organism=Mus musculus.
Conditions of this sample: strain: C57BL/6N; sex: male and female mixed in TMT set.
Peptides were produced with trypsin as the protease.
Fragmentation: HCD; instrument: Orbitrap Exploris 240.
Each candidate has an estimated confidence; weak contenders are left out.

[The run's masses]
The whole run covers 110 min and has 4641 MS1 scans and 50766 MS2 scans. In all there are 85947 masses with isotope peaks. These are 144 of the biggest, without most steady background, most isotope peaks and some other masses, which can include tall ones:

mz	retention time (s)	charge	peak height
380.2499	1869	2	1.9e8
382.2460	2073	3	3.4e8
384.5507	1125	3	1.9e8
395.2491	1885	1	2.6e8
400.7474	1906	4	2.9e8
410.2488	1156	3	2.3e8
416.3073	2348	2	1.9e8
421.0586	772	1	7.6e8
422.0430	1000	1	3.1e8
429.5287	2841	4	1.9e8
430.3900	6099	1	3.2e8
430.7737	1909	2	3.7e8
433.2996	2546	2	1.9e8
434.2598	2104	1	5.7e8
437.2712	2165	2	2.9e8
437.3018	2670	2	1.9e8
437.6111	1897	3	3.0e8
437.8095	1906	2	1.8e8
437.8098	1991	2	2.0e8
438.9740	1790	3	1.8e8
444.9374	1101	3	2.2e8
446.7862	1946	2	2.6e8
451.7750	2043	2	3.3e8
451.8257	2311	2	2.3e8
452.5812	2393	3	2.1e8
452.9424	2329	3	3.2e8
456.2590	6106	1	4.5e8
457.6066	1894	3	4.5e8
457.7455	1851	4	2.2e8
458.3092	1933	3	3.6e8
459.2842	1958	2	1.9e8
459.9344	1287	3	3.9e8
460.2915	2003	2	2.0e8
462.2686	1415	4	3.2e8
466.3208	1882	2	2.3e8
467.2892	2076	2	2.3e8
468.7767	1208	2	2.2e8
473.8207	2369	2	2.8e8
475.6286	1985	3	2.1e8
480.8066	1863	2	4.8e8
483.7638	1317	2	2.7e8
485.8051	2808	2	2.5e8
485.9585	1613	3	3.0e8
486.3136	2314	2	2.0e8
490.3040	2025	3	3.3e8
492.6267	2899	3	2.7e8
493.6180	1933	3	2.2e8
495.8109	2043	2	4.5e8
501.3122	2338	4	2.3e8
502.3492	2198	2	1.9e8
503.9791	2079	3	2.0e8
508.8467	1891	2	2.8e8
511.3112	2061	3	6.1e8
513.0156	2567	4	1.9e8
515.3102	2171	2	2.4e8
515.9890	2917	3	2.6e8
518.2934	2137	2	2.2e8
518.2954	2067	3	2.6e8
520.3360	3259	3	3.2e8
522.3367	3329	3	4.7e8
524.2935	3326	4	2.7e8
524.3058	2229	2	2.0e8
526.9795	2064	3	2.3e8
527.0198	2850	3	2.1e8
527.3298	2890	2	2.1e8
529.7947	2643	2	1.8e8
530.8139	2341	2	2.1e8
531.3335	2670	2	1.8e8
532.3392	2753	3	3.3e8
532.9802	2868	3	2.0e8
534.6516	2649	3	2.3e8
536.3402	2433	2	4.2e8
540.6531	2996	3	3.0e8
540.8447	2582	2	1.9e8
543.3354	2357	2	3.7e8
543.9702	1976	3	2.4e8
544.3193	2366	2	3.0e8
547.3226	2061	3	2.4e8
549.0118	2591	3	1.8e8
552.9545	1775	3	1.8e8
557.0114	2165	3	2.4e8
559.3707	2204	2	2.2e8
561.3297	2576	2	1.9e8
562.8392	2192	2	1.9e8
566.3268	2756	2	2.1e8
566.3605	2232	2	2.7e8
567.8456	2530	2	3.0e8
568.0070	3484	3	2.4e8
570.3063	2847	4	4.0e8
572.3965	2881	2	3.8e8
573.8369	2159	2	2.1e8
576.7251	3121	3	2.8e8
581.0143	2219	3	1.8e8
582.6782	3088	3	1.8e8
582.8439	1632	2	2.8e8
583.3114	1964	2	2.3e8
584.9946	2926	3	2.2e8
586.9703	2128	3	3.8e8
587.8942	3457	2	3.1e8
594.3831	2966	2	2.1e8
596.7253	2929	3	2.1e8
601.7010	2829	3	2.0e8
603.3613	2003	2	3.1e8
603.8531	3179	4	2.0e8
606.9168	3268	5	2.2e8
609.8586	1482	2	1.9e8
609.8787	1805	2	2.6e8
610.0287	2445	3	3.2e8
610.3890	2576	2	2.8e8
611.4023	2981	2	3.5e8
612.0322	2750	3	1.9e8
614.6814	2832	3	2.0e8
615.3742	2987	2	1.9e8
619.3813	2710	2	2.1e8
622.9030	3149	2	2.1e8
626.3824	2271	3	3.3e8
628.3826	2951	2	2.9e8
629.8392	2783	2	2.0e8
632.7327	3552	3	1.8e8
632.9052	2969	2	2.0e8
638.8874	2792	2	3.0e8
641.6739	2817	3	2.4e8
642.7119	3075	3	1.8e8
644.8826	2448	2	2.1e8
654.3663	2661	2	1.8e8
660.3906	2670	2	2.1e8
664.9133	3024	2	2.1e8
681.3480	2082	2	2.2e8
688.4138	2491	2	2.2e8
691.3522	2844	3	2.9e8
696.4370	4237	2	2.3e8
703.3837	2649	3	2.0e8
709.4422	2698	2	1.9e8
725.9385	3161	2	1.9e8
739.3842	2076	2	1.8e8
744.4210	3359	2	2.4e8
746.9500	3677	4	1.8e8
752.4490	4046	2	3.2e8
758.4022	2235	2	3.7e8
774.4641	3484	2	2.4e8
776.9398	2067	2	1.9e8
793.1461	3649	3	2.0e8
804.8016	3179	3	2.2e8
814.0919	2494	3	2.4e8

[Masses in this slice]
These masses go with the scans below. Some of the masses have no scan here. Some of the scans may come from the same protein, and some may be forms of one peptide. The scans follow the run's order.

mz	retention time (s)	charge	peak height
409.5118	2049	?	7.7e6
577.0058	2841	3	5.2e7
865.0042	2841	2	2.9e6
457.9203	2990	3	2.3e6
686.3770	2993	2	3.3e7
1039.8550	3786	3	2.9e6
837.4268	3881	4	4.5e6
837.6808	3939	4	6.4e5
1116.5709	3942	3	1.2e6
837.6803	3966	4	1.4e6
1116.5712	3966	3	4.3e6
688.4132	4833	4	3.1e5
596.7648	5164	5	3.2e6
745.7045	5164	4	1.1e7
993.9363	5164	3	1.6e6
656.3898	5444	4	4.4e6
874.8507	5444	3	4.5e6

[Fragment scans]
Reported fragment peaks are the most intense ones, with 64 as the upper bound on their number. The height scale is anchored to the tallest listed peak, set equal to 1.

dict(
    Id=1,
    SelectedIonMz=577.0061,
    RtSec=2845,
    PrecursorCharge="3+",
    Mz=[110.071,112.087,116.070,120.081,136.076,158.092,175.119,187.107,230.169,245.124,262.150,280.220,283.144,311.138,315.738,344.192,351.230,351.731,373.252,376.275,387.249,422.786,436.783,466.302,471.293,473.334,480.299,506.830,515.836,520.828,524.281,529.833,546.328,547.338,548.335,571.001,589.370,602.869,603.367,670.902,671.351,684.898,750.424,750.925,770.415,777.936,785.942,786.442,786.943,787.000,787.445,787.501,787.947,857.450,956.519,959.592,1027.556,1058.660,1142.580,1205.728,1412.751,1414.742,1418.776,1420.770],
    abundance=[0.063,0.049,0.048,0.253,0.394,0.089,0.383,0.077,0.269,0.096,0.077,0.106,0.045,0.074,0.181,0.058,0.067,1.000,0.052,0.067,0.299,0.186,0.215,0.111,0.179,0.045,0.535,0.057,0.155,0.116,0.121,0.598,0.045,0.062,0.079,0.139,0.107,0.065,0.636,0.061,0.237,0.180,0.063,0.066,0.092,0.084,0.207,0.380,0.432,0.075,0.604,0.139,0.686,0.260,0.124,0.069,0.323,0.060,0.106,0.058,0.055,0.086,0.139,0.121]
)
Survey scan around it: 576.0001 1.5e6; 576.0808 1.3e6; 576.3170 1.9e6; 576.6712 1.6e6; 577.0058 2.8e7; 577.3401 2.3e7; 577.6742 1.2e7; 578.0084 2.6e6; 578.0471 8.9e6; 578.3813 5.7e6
Peptide: [TMT6plex]-K[TMT6plex]DAVSVFYVSR
Match probability: 99%
Source protein: Long-chain fatty acid transport protein 2 (Slc27a2, O35488)
Assigned peaks:
- 175.119: y1
- 262.150: y2
- 524.281: y4
- 671.351: y5
- 770.415: y6
- 857.450: y7
- 956.519: y8
- 1027.556: y9
- 1142.580: y10
- 351.731: b2^2
- 387.249: b3^2
- 436.783: b4^2
- 959.592: b5
- 480.299: b5^2
- 1058.660: b6
- 529.833: b6^2
- 1205.728: b7
- 603.367: b7^2
- 684.898: b8^2
- 158.092: y1-17
- 245.124: y2-17
- 344.192: y3-17
- 471.293: b5-18^2
- 520.828: b6-18^2
- 571.001: parent-18^3
- 187.107: internal VS
- 283.144: internal FY-28
- 311.138: internal FY
- 112.087: immonium R-17
- 120.081: immonium F
- 136.076: immonium Y
- 230.169: intact tag

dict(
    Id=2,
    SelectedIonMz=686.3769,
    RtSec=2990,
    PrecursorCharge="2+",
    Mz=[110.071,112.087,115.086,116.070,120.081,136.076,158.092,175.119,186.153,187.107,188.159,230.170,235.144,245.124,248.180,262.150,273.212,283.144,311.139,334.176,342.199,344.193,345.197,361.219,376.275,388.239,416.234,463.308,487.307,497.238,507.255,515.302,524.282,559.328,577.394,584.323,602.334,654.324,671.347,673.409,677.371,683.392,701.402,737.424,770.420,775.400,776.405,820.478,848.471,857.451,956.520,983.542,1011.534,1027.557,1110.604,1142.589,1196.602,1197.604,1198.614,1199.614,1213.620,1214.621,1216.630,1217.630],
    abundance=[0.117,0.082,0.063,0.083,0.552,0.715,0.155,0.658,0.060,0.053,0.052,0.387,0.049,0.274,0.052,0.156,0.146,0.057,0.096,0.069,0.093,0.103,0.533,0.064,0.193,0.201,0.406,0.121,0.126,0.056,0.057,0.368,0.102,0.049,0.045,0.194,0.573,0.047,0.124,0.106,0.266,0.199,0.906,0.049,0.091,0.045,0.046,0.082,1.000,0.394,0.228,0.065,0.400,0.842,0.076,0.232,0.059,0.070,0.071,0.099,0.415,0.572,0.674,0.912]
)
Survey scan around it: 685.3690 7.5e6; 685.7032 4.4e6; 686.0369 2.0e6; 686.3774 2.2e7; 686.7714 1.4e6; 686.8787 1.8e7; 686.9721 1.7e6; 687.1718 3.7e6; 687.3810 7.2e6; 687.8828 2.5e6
Compared with scan 1, the neutral mass is about 357.26 Da lighter. Recurring here: scan 1's y1, y2, y4, y5, y6, y7, y8 and y9. Shifted by that mass: that scan's b5 to 602.334 (b4 here), b6 to 701.402 (b5 here), b7 to 848.471 (b6 here).
Peptide: [TMT6plex]-DAVSVFYVSR
Match probability: 99%
Source protein: Long-chain fatty acid transport protein 2 (Slc27a2, O35488)
Assigned peaks:
- 175.119: y1
- 262.150: y2
- 361.219: y3
- 524.282: y4
- 671.347: y5
- 770.420: y6
- 857.451: y7
- 956.520: y8
- 1027.557: y9
- 345.197: b1
- 416.234: b2
- 515.302: b3
- 602.334: b4
- 701.402: b5
- 848.471: b6
- 1011.534: b7
- 1110.604: b8
- 158.092: y1-17
- 245.124: y2-17
- 344.193: y3-17
- 507.255: y4-17
- 654.324: y5-17
- 584.323: b4-18
- 683.392: b5-18
- 388.239: a2
- 487.307: a3
- 673.409: a5
- 820.478: a6
- 983.542: a7
- 677.371: parent-18^2
- 187.107: internal VS
- 283.144: internal FY-28
- 311.139: internal FY
- 334.176: internal SVF
- 497.238: internal SVFY
- 112.087: immonium R-17
- 120.081: immonium F
- 136.076: immonium Y
- 230.170: intact tag

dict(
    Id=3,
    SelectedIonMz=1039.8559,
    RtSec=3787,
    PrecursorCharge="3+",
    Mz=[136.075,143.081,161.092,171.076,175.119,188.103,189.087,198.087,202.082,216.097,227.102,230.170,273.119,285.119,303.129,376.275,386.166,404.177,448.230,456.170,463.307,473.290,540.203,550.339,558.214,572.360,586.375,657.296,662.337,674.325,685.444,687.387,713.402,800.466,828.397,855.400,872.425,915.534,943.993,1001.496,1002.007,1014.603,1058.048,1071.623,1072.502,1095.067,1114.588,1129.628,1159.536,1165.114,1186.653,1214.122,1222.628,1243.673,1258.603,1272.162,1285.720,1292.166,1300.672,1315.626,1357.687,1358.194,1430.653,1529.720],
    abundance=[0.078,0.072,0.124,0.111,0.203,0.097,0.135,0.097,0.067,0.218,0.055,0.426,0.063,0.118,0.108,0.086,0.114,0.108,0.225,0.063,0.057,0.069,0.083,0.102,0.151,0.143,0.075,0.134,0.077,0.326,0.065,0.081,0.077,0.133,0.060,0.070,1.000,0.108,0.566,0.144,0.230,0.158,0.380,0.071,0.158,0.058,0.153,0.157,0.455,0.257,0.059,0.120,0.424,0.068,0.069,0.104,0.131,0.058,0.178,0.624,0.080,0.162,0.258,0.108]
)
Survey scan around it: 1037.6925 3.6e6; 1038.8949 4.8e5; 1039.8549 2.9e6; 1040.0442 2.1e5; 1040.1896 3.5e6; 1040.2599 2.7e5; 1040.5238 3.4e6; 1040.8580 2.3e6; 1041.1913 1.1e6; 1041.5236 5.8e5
Peptide: TSNTNGVDTILDK[TMT6plex]VDGVSAEPTPESWR
Match probability: 99%
Source protein: Long-chain fatty acid transport protein 2 (Slc27a2, O35488)
Assigned peaks:
- 175.119: y1
- 448.230: y3
- 674.325: y5
- 872.425: y7
- 1072.502: y9
- 1159.536: y10
- 1258.603: y11
- 1315.626: y12
- 1430.653: y13
- 1529.720: y14
- 943.993: y15^2
- 1058.048: y17^2
- 1114.588: y18^2
- 1165.114: y19^2
- 1272.162: y21^2
- 1300.672: y22^2
- 1357.687: y23^2
- 189.087: b2
- 303.129: b3
- 404.177: b4
- 1222.628: b22^2
- 855.400: y7-17
- 1292.166: y22-17^2
- 171.076: b2-18
- 285.119: b3-18
- 386.166: b4-18
- 558.214: b6-17
- 161.092: a2
- 188.103: internal NT-28
- 198.087: internal NT-18
- 202.082: internal SN
- 216.097: internal NT
- 227.102: internal EP
- 273.119: internal TNG
- 473.290: internal DK[TMT6plex]
- 572.360: internal DK[TMT6plex]V
- 586.375: internal LDK[TMT6plex]
- 685.444: internal LDK[TMT6plex]V
- 687.387: internal DK[TMT6plex]VD
- 230.170: intact tag
- 1358.194: y23^2 M+1

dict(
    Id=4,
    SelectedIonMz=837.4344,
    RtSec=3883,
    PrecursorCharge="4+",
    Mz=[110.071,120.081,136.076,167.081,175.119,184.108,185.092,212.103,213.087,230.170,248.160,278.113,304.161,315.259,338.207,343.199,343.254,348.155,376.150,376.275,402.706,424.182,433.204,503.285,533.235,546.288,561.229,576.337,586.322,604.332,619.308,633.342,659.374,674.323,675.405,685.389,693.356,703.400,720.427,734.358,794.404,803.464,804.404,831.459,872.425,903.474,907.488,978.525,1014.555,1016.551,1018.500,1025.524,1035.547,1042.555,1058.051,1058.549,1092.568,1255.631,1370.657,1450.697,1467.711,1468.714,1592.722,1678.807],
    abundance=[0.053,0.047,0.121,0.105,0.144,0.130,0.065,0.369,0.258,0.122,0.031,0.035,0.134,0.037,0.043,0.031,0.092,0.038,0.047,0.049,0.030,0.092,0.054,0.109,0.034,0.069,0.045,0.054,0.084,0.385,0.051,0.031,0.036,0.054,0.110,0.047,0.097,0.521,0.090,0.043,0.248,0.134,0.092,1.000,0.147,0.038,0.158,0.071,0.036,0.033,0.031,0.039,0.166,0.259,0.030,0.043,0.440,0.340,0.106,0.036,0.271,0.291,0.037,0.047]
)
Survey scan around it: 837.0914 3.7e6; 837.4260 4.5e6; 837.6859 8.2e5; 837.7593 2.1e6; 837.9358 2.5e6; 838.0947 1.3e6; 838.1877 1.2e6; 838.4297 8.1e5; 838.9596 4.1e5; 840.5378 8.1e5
Against scan 3, the neutral mass is about 229.16 Da heavier. Recurring here: that scan's y1, y5, y7 and y17^2. Shifted by that mass: scan 3's b4 to 633.342.
Peptide: [TMT6plex]-TSNTNGVDTILDK[TMT6plex]VDGVSAEPTPESWR
Match probability: 90%
Source protein: Long-chain fatty acid transport protein 2 (Slc27a2, O35488)
Assigned peaks:
- 175.119: y1
- 674.323: y5
- 872.425: y7
- 1058.051: y17^2
- 633.342: b4
- 804.404: b6
- 903.474: b7
- 1018.500: b8
- 1016.551: b15^2
- 230.170: intact tag
- 1058.549: y17^2 M+1

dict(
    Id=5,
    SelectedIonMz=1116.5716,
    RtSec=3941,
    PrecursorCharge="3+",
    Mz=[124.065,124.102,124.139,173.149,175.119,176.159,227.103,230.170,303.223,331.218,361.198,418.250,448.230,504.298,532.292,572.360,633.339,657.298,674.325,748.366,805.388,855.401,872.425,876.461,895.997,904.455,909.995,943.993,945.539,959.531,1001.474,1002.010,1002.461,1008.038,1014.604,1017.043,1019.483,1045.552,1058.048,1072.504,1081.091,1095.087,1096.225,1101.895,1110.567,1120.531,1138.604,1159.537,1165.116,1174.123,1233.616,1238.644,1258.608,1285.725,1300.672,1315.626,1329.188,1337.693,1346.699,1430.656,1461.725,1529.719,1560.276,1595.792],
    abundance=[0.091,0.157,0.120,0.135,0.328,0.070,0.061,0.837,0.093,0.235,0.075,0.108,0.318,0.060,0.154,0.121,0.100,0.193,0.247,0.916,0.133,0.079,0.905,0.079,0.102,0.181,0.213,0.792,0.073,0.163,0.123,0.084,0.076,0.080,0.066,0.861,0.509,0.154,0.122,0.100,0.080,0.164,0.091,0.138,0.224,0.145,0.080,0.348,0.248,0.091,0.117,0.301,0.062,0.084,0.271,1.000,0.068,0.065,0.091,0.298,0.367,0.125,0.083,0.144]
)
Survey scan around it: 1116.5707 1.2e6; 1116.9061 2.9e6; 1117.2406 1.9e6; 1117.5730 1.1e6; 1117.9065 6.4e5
Against scan 4, the neutral mass is about 0.98 Da heavier. Recurring here: scan 4's b4, y1, y5, y7 and y17^2. Shifted by that mass, divided by the ion's charge: that scan's b6 to 805.388, b7 to 904.455, b8 to 1019.483, b15^2 to 1017.043.
Peptide: [TMT6plex]-TSNTN[Deamidated]GVDTILDK[TMT6plex]VDGVSAEPTPESWR
Match probability: 99%
Source protein: Long-chain fatty acid transport protein 2 (Slc27a2, O35488)
Assigned peaks:
- 175.119: y1
- 361.198: y2
- 448.230: y3
- 674.325: y5
- 872.425: y7
- 1001.474: y8
- 1072.504: y9
- 1159.537: y10
- 1258.608: y11
- 1315.626: y12
- 1430.656: y13
- 1529.719: y14
- 943.993: y15^2
- 1058.048: y17^2
- 1165.116: y19^2
- 1300.672: y22^2
- 331.218: b1
- 418.250: b2
- 532.292: b3
- 633.339: b4
- 748.366: b5
- 805.388: b6
- 904.455: b7
- 1019.483: b8
- 1120.531: b9
- 1233.616: b10
- 1346.699: b11
- 1461.725: b12
- 909.995: b13^2
- 959.531: b14^2
- 1017.043: b15^2
- 1045.552: b16^2
- 1095.087: b17^2
- 1138.604: b18^2
- 1174.123: b19^2
- 1238.644: b20^2
- 1337.693: b22^2
- 657.298: y5-17
- 855.401: y7-17
- 1002.461: b8-17
- 1008.038: b15-18^2
- 1329.188: b22-17^2
- 303.223: a1
- 504.298: a3
- 876.461: a7
- 1110.567: parent-18^3
- 227.103: internal EP
- 572.360: internal DK[TMT6plex]V
- 230.170: intact tag

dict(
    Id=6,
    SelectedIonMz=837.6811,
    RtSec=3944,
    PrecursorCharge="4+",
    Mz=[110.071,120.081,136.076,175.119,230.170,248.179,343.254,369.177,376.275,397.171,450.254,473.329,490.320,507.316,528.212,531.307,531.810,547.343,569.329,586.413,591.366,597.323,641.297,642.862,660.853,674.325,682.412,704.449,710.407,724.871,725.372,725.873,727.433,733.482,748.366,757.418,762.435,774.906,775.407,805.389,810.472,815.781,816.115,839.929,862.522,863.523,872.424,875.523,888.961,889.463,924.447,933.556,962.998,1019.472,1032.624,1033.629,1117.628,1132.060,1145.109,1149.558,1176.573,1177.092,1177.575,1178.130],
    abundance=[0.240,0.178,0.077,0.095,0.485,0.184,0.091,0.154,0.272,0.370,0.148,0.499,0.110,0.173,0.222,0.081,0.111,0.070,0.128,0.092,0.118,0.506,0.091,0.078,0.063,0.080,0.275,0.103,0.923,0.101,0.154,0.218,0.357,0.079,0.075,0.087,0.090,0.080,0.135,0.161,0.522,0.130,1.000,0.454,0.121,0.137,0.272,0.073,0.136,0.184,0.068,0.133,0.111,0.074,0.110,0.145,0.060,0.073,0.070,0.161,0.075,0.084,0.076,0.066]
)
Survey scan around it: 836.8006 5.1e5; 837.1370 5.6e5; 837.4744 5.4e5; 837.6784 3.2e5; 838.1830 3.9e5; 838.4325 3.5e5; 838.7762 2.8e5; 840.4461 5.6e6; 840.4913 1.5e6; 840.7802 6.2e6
Same neutral mass as scan 5, at another charge and at about the same time. Shared peaks include scan 5's b5, b6, y1, y5 and y7.
Peptide: [TMT6plex]-TSNTN[Deamidated]GVDTILDK[TMT6plex]VDGVSAEPTPESWR
Match probability: 55%
Source protein: Long-chain fatty acid transport protein 2 (Slc27a2, O35488), if the peptide is right
Assigned peaks:
- 175.119: y1
- 674.325: y5
- 872.424: y7
- 748.366: b5
- 805.389: b6
- 230.170: intact tag

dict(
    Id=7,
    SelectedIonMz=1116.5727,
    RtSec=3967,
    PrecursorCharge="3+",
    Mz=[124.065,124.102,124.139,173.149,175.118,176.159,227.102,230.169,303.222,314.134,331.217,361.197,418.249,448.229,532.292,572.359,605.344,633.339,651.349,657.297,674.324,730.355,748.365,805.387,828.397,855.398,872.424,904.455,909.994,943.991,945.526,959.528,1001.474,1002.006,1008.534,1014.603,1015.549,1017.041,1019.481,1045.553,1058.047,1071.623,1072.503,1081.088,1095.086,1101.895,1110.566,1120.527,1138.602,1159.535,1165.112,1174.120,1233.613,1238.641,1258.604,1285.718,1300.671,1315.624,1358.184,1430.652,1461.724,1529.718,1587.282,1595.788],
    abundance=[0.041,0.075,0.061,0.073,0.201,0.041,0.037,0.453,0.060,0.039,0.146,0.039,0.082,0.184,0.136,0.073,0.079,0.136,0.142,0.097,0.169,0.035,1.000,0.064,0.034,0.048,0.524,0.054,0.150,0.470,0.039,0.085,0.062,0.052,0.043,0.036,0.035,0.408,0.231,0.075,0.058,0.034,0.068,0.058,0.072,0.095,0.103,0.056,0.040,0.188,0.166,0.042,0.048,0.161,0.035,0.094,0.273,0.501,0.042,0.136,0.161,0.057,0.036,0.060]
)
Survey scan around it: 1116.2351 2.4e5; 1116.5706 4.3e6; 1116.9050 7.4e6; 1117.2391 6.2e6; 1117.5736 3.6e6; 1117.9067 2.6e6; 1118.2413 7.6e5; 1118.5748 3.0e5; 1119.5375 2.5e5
Same precursor as scan 5 and at about the same time. Shared peaks include that scan's y11, y12, y13, y14, y15^2, y17^2, y19^2 and y22^2.
Peptide: [TMT6plex]-TSNTN[Deamidated]GVDTILDK[TMT6plex]VDGVSAEPTPESWR
Match probability: 99%
Source protein: Long-chain fatty acid transport protein 2 (Slc27a2, O35488)
Assigned peaks:
- 175.118: y1
- 361.197: y2
- 448.229: y3
- 674.324: y5
- 872.424: y7
- 1001.474: y8
- 1072.503: y9
- 1159.535: y10
- 1258.604: y11
- 1315.624: y12
- 1430.652: y13
- 1529.718: y14
- 943.991: y15^2
- 1058.047: y17^2
- 1165.112: y19^2
- 1300.671: y22^2
- 1358.184: y23^2
- 331.217: b1
- 418.249: b2
- 532.292: b3
- 633.339: b4
- 748.365: b5
- 805.387: b6
- 904.455: b7
- 1019.481: b8
- 1120.527: b9
- 1233.613: b10
- 1461.724: b12
- 909.994: b13^2
- 959.528: b14^2
- 1017.041: b15^2
- 1045.553: b16^2
- 1095.086: b17^2
- 1138.602: b18^2
- 1174.120: b19^2
- 1238.641: b20^2
- 1587.282: b26^2
- 657.297: y5-17
- 855.398: y7-17
- 730.355: b5-18
- 1008.534: b15-17^2
- 303.222: a1
- 605.344: a4
- 1110.566: parent-18^3
- 227.102: internal EP
- 314.134: internal PES
- 572.359: internal DK[TMT6plex]V
- 230.169: intact tag

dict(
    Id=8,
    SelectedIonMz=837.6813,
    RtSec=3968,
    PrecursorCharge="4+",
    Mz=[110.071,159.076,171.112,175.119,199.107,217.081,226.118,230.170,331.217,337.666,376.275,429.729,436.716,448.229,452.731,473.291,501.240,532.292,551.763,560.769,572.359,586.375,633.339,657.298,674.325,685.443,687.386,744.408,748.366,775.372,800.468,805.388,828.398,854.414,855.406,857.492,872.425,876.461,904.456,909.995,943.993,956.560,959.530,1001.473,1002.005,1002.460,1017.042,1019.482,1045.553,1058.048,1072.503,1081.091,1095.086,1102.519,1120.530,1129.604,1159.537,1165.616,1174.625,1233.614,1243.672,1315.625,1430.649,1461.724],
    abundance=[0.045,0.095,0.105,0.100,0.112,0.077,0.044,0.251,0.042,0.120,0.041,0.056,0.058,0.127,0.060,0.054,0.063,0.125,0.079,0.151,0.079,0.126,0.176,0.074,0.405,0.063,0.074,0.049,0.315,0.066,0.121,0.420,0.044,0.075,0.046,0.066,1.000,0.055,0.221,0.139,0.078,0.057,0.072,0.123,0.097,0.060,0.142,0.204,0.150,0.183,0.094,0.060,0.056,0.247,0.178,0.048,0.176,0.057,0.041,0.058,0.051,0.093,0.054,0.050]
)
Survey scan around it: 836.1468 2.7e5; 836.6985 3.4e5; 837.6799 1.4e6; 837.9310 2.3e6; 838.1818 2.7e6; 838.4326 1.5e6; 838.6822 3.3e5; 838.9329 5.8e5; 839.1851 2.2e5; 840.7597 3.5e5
Same neutral mass as scan 7, at another charge and at about the same time. The peaks in common include scan 7's y7, y8, y9, y10, y12, y13, y15^2 and y17^2.
Peptide: [TMT6plex]-TSNTN[Deamidated]GVDTILDK[TMT6plex]VDGVSAEPTPESWR
Match probability: 99%
Source protein: Long-chain fatty acid transport protein 2 (Slc27a2, O35488)
Assigned peaks:
- 175.119: y1
- 448.229: y3
- 674.325: y5
- 337.666: y5^2
- 775.372: y6
- 872.425: y7
- 436.716: y7^2
- 1001.473: y8
- 501.240: y8^2
- 1072.503: y9
- 1159.537: y10
- 1315.625: y12
- 1430.649: y13
- 943.993: y15^2
- 1058.048: y17^2
- 331.217: b1
- 532.292: b3
- 633.339: b4
- 748.366: b5
- 805.388: b6
- 904.456: b7
- 1019.482: b8
- 1120.530: b9
- 1233.614: b10
- 1461.724: b12
- 909.995: b13^2
- 959.530: b14^2
- 1017.042: b15^2
- 1045.553: b16^2
- 1095.086: b17^2
- 657.298: y5-17
- 854.414: y7-18
- 855.406: y7-17
- 1002.460: b8-17
- 1102.519: b9-18
- 1129.604: b18-18^2
- 1165.616: b19-17^2
- 876.461: a7
- 159.076: internal SA
- 171.112: internal PT-28
- 199.107: internal PT
- 217.081: internal TN[Deamidated]
- 473.291: internal DK[TMT6plex]
- 572.359: internal DK[TMT6plex]V
- 586.375: internal LDK[TMT6plex]
- 685.443: internal LDK[TMT6plex]V
- 687.386: internal DK[TMT6plex]VD
- 230.170: intact tag

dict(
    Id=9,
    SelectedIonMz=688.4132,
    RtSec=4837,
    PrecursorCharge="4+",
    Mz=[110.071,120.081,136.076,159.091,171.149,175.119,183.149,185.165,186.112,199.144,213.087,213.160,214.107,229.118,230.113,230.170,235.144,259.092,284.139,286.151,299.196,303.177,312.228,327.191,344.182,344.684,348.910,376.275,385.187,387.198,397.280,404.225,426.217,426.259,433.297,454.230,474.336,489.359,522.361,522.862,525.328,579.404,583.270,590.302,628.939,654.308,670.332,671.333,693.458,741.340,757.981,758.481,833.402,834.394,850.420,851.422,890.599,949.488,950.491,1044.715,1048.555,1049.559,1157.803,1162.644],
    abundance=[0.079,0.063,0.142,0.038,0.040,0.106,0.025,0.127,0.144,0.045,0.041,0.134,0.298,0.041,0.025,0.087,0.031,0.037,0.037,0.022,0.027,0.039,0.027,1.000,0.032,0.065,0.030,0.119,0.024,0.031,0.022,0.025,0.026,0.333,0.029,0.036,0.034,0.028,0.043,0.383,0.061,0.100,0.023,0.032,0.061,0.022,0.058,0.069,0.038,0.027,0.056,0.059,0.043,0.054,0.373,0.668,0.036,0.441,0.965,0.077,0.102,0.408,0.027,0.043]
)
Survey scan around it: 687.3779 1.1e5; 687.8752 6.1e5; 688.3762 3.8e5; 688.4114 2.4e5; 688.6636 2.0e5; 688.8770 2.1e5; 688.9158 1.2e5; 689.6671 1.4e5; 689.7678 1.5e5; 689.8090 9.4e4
Peptide: VLLASPDLQEAVEEVLPTLK[TMT6plex]K[TMT6plex]
Match probability: 90%
Source protein: Long-chain fatty acid transport protein 2 (Slc27a2, O35488)
Assigned peaks:
- 376.275: y1
- 474.336: y4^2
- 1044.715: y5
- 522.862: y5^2
- 348.910: y5^3
- 1157.803: y6
- 579.404: y6^2
- 628.939: y7^2
- 693.458: y8^2
- 757.981: y9^2
- 213.160: b2
- 397.280: b4
- 1049.559: b10-17
- 185.165: a2
- 454.230: internal PDLQ
- 583.270: internal PDLQE
- 654.308: internal PDLQEA
- 230.170: intact tag
- 758.481: y9^2 M+1

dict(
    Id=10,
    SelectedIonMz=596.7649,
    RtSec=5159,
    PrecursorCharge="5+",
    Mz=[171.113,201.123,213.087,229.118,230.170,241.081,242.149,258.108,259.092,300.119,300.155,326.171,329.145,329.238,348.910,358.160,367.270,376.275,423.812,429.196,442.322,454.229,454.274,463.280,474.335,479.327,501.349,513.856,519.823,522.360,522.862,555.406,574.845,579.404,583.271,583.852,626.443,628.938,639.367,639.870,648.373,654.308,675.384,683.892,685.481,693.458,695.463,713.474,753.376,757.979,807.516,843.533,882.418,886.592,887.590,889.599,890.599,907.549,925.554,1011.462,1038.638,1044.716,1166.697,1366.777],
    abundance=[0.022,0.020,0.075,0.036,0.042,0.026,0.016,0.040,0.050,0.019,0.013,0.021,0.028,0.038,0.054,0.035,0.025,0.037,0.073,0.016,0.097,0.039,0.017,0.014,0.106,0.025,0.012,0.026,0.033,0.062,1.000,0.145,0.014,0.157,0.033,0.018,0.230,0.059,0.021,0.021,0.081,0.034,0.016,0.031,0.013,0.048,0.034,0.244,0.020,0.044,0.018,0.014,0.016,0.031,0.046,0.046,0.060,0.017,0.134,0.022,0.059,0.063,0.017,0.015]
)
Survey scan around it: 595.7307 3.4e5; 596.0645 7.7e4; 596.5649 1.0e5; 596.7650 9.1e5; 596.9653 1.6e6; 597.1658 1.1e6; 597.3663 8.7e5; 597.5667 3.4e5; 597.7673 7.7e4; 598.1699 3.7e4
Compared with scan 9, this peptide measures about 229.16 Da heavier. Shared peaks include scan 9's y4^2, y5, y5^2, y5^3, y6^2, y7^2, y8^2 and y9^2. Moved by the same mass: that scan's b2 to 442.322, b4 to 626.443.
Peptide: [TMT6plex]-VLLASPDLQEAVEEVLPTLK[TMT6plex]K[TMT6plex]
Match probability: 99%
Source protein: Long-chain fatty acid transport protein 2 (Slc27a2, O35488)
Assigned peaks:
- 376.275: y1
- 367.270: y2^2
- 423.812: y3^2
- 474.335: y4^2
- 1044.716: y5
- 522.862: y5^2
- 348.910: y5^3
- 579.404: y6^2
- 628.938: y7^2
- 693.458: y8^2
- 757.979: y9^2
- 807.516: y10^2
- 907.549: y12^2
- 329.238: b1
- 442.322: b2
- 555.406: b3
- 626.443: b4
- 713.474: b5
- 925.554: b7
- 1038.638: b8
- 1166.697: b9
- 1366.777: b11
- 513.856: y5-18^2
- 695.463: b5-18
- 685.481: a5
- 171.113: internal AV
- 201.123: internal DL-28
- 213.087: internal PD
- 229.118: internal DL
- 241.081: internal EE-18
- 242.149: internal LQ
- 258.108: internal QE
- 259.092: internal EE
- 300.119: internal SPD
- 300.155: internal EAV
- 326.171: internal PDL
- 329.145: internal QEA
- 358.160: internal VEE
- 429.196: internal EAVE
- 454.229: internal PDLQ
- 583.271: internal PDLQE
- 654.308: internal PDLQEA
- 230.170: intact tag

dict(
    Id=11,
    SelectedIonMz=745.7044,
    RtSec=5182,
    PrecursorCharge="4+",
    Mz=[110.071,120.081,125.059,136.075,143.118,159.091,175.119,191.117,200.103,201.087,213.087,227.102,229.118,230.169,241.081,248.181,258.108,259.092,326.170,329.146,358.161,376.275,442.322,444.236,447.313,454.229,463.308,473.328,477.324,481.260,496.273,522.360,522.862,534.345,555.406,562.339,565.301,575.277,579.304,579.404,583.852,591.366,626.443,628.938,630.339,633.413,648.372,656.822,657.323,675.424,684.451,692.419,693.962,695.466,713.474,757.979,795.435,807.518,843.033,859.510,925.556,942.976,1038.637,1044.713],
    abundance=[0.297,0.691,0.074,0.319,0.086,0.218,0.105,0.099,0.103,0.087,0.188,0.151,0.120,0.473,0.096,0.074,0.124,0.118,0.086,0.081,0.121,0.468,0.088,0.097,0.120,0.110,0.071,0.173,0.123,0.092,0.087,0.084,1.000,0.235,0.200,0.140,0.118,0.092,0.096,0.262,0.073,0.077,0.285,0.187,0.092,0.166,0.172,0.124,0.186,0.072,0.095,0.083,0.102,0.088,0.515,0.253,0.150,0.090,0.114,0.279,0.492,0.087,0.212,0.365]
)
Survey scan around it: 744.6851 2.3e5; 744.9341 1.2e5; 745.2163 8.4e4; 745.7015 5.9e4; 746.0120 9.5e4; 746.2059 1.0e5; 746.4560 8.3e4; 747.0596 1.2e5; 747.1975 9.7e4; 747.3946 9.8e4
Same neutral mass as scan 10, at another charge and at about the same time. The peaks in common include scan 10's b8, y1, y5, y5^2, y6^2, y7^2, y9^2 and y10^2.
Peptide: [TMT6plex]-VLLASPDLQEAVEEVLPTLK[TMT6plex]K[TMT6plex]
Match probability: 99%
Source protein: Long-chain fatty acid transport protein 2 (Slc27a2, O35488)
Assigned peaks:
- 376.275: y1
- 1044.713: y5
- 522.862: y5^2
- 579.404: y6^2
- 628.938: y7^2
- 757.979: y9^2
- 807.518: y10^2
- 843.033: y11^2
- 442.322: b2
- 555.406: b3
- 626.443: b4
- 713.474: b5
- 925.556: b7
- 1038.637: b8
- 684.451: y8-18^2
- 695.466: b5-18
- 201.087: internal EA
- 213.087: internal PD
- 229.118: internal DL
- 241.081: internal EE-18
- 258.108: internal QE
- 259.092: internal EE
- 326.170: internal PDL
- 329.146: internal QEA
- 358.161: internal VEE
- 454.229: internal PDLQ
- 230.169: intact tag

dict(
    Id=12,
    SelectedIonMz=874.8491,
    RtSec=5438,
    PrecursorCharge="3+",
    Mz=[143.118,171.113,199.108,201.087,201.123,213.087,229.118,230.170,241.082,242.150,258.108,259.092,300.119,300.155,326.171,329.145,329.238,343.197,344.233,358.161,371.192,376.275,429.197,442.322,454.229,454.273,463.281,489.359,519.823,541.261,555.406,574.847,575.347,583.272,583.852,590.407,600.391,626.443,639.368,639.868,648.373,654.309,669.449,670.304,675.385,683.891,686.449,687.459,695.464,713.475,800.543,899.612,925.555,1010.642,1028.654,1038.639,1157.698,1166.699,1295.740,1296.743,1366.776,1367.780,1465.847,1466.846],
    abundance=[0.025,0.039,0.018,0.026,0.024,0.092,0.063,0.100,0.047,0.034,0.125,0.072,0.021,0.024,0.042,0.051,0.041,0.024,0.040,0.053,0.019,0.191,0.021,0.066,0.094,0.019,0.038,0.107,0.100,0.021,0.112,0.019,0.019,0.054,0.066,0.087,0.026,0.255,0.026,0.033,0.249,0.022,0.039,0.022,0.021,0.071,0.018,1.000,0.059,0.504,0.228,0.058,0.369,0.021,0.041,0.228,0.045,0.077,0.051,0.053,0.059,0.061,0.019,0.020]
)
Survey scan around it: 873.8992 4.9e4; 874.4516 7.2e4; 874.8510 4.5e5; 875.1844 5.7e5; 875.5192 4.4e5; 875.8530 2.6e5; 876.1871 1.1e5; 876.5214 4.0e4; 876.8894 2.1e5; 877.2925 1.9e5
Relative to scan 10, this peptide measures about 357.26 Da lighter. The peaks in common include scan 10's b3, b4, b5, b7, b8, b9, b11 and y1. Shifted by that mass, divided by the ion's charge: that scan's y5 to 687.459 (y4 here), y5^2 to 344.233 (y4^2 here).
Peptide: [TMT6plex]-VLLASPDLQEAVEEVLPTLK[TMT6plex]
Match probability: 99%
Source protein: Long-chain fatty acid transport protein 2 (Slc27a2, O35488)
Assigned peaks:
- 376.275: y1
- 489.359: y2
- 590.407: y3
- 687.459: y4
- 344.233: y4^2
- 800.543: y5
- 899.612: y6
- 1028.654: y7
- 1157.698: y8
- 329.238: b1
- 442.322: b2
- 555.406: b3
- 626.443: b4
- 713.475: b5
- 925.555: b7
- 1038.639: b8
- 1166.699: b9
- 1295.740: b10
- 1366.776: b11
- 1465.847: b12
- 669.449: y4-18
- 1010.642: y7-18
- 695.464: b5-18
- 143.118: internal AV-28
- 171.113: internal AV
- 199.108: internal PT
- 201.087: internal EA
- 201.123: internal DL-28
- 213.087: internal PD
- 229.118: internal DL
- 241.082: internal EE-18
- 242.150: internal LQ
- 258.108: internal QE
- 259.092: internal EE
- 300.119: internal SPD
- 300.155: internal EAV
- 326.171: internal PDL
- 329.145: internal QEA
- 358.161: internal VEE
- 371.192: internal LQE
- 429.197: internal EAVE
- 454.229: internal PDLQ
- 583.272: internal PDLQE
- 654.309: internal PDLQEA
- 230.170: intact tag
- 1296.743: b10 M+1
- 1367.780: b11 M+1
- 1466.846: b12 M+1

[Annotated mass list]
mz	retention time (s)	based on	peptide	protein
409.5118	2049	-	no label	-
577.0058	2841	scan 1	[TMT6plex]-K[TMT6plex]DAVSVFYVSR	Slc27a2
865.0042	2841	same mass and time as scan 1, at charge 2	[TMT6plex]-K[TMT6plex]DAVSVFYVSR	Slc27a2
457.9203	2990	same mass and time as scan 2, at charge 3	[TMT6plex]-DAVSVFYVSR	Slc27a2
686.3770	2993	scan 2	[TMT6plex]-DAVSVFYVSR	Slc27a2
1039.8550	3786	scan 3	TSNTNGVDTILDK[TMT6plex]VDGVSAEPTPESWR	Slc27a2
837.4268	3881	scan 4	[TMT6plex]-TSNTNGVDTILDK[TMT6plex]VDGVSAEPTPESWR	Slc27a2
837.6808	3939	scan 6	[TMT6plex]-TSNTN[Deamidated]GVDTILDK[TMT6plex]VDGVSAEPTPESWR (uncertain)	Slc27a2, if the peptide is right
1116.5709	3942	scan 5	[TMT6plex]-TSNTN[Deamidated]GVDTILDK[TMT6plex]VDGVSAEPTPESWR	Slc27a2
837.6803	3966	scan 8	[TMT6plex]-TSNTN[Deamidated]GVDTILDK[TMT6plex]VDGVSAEPTPESWR	Slc27a2
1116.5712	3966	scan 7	[TMT6plex]-TSNTN[Deamidated]GVDTILDK[TMT6plex]VDGVSAEPTPESWR	Slc27a2
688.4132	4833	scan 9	VLLASPDLQEAVEEVLPTLK[TMT6plex]K[TMT6plex]	Slc27a2
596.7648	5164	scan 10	[TMT6plex]-VLLASPDLQEAVEEVLPTLK[TMT6plex]K[TMT6plex]	Slc27a2
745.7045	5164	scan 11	[TMT6plex]-VLLASPDLQEAVEEVLPTLK[TMT6plex]K[TMT6plex]	Slc27a2
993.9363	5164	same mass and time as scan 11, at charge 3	[TMT6plex]-VLLASPDLQEAVEEVLPTLK[TMT6plex]K[TMT6plex]	Slc27a2
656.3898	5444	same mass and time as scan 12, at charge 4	[TMT6plex]-VLLASPDLQEAVEEVLPTLK[TMT6plex]	Slc27a2
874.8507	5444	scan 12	[TMT6plex]-VLLASPDLQEAVEEVLPTLK[TMT6plex]	Slc27a2

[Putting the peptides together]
- Scans 1, 2, 3, 4, 5, 7, 8, 9, 10, 11 and 12: 5 peptides of Long-chain fatty acid transport protein 2 (Slc27a2, O35488). These scans cover residues 154-211 of its 620 residues. Scan 6 may belong here too.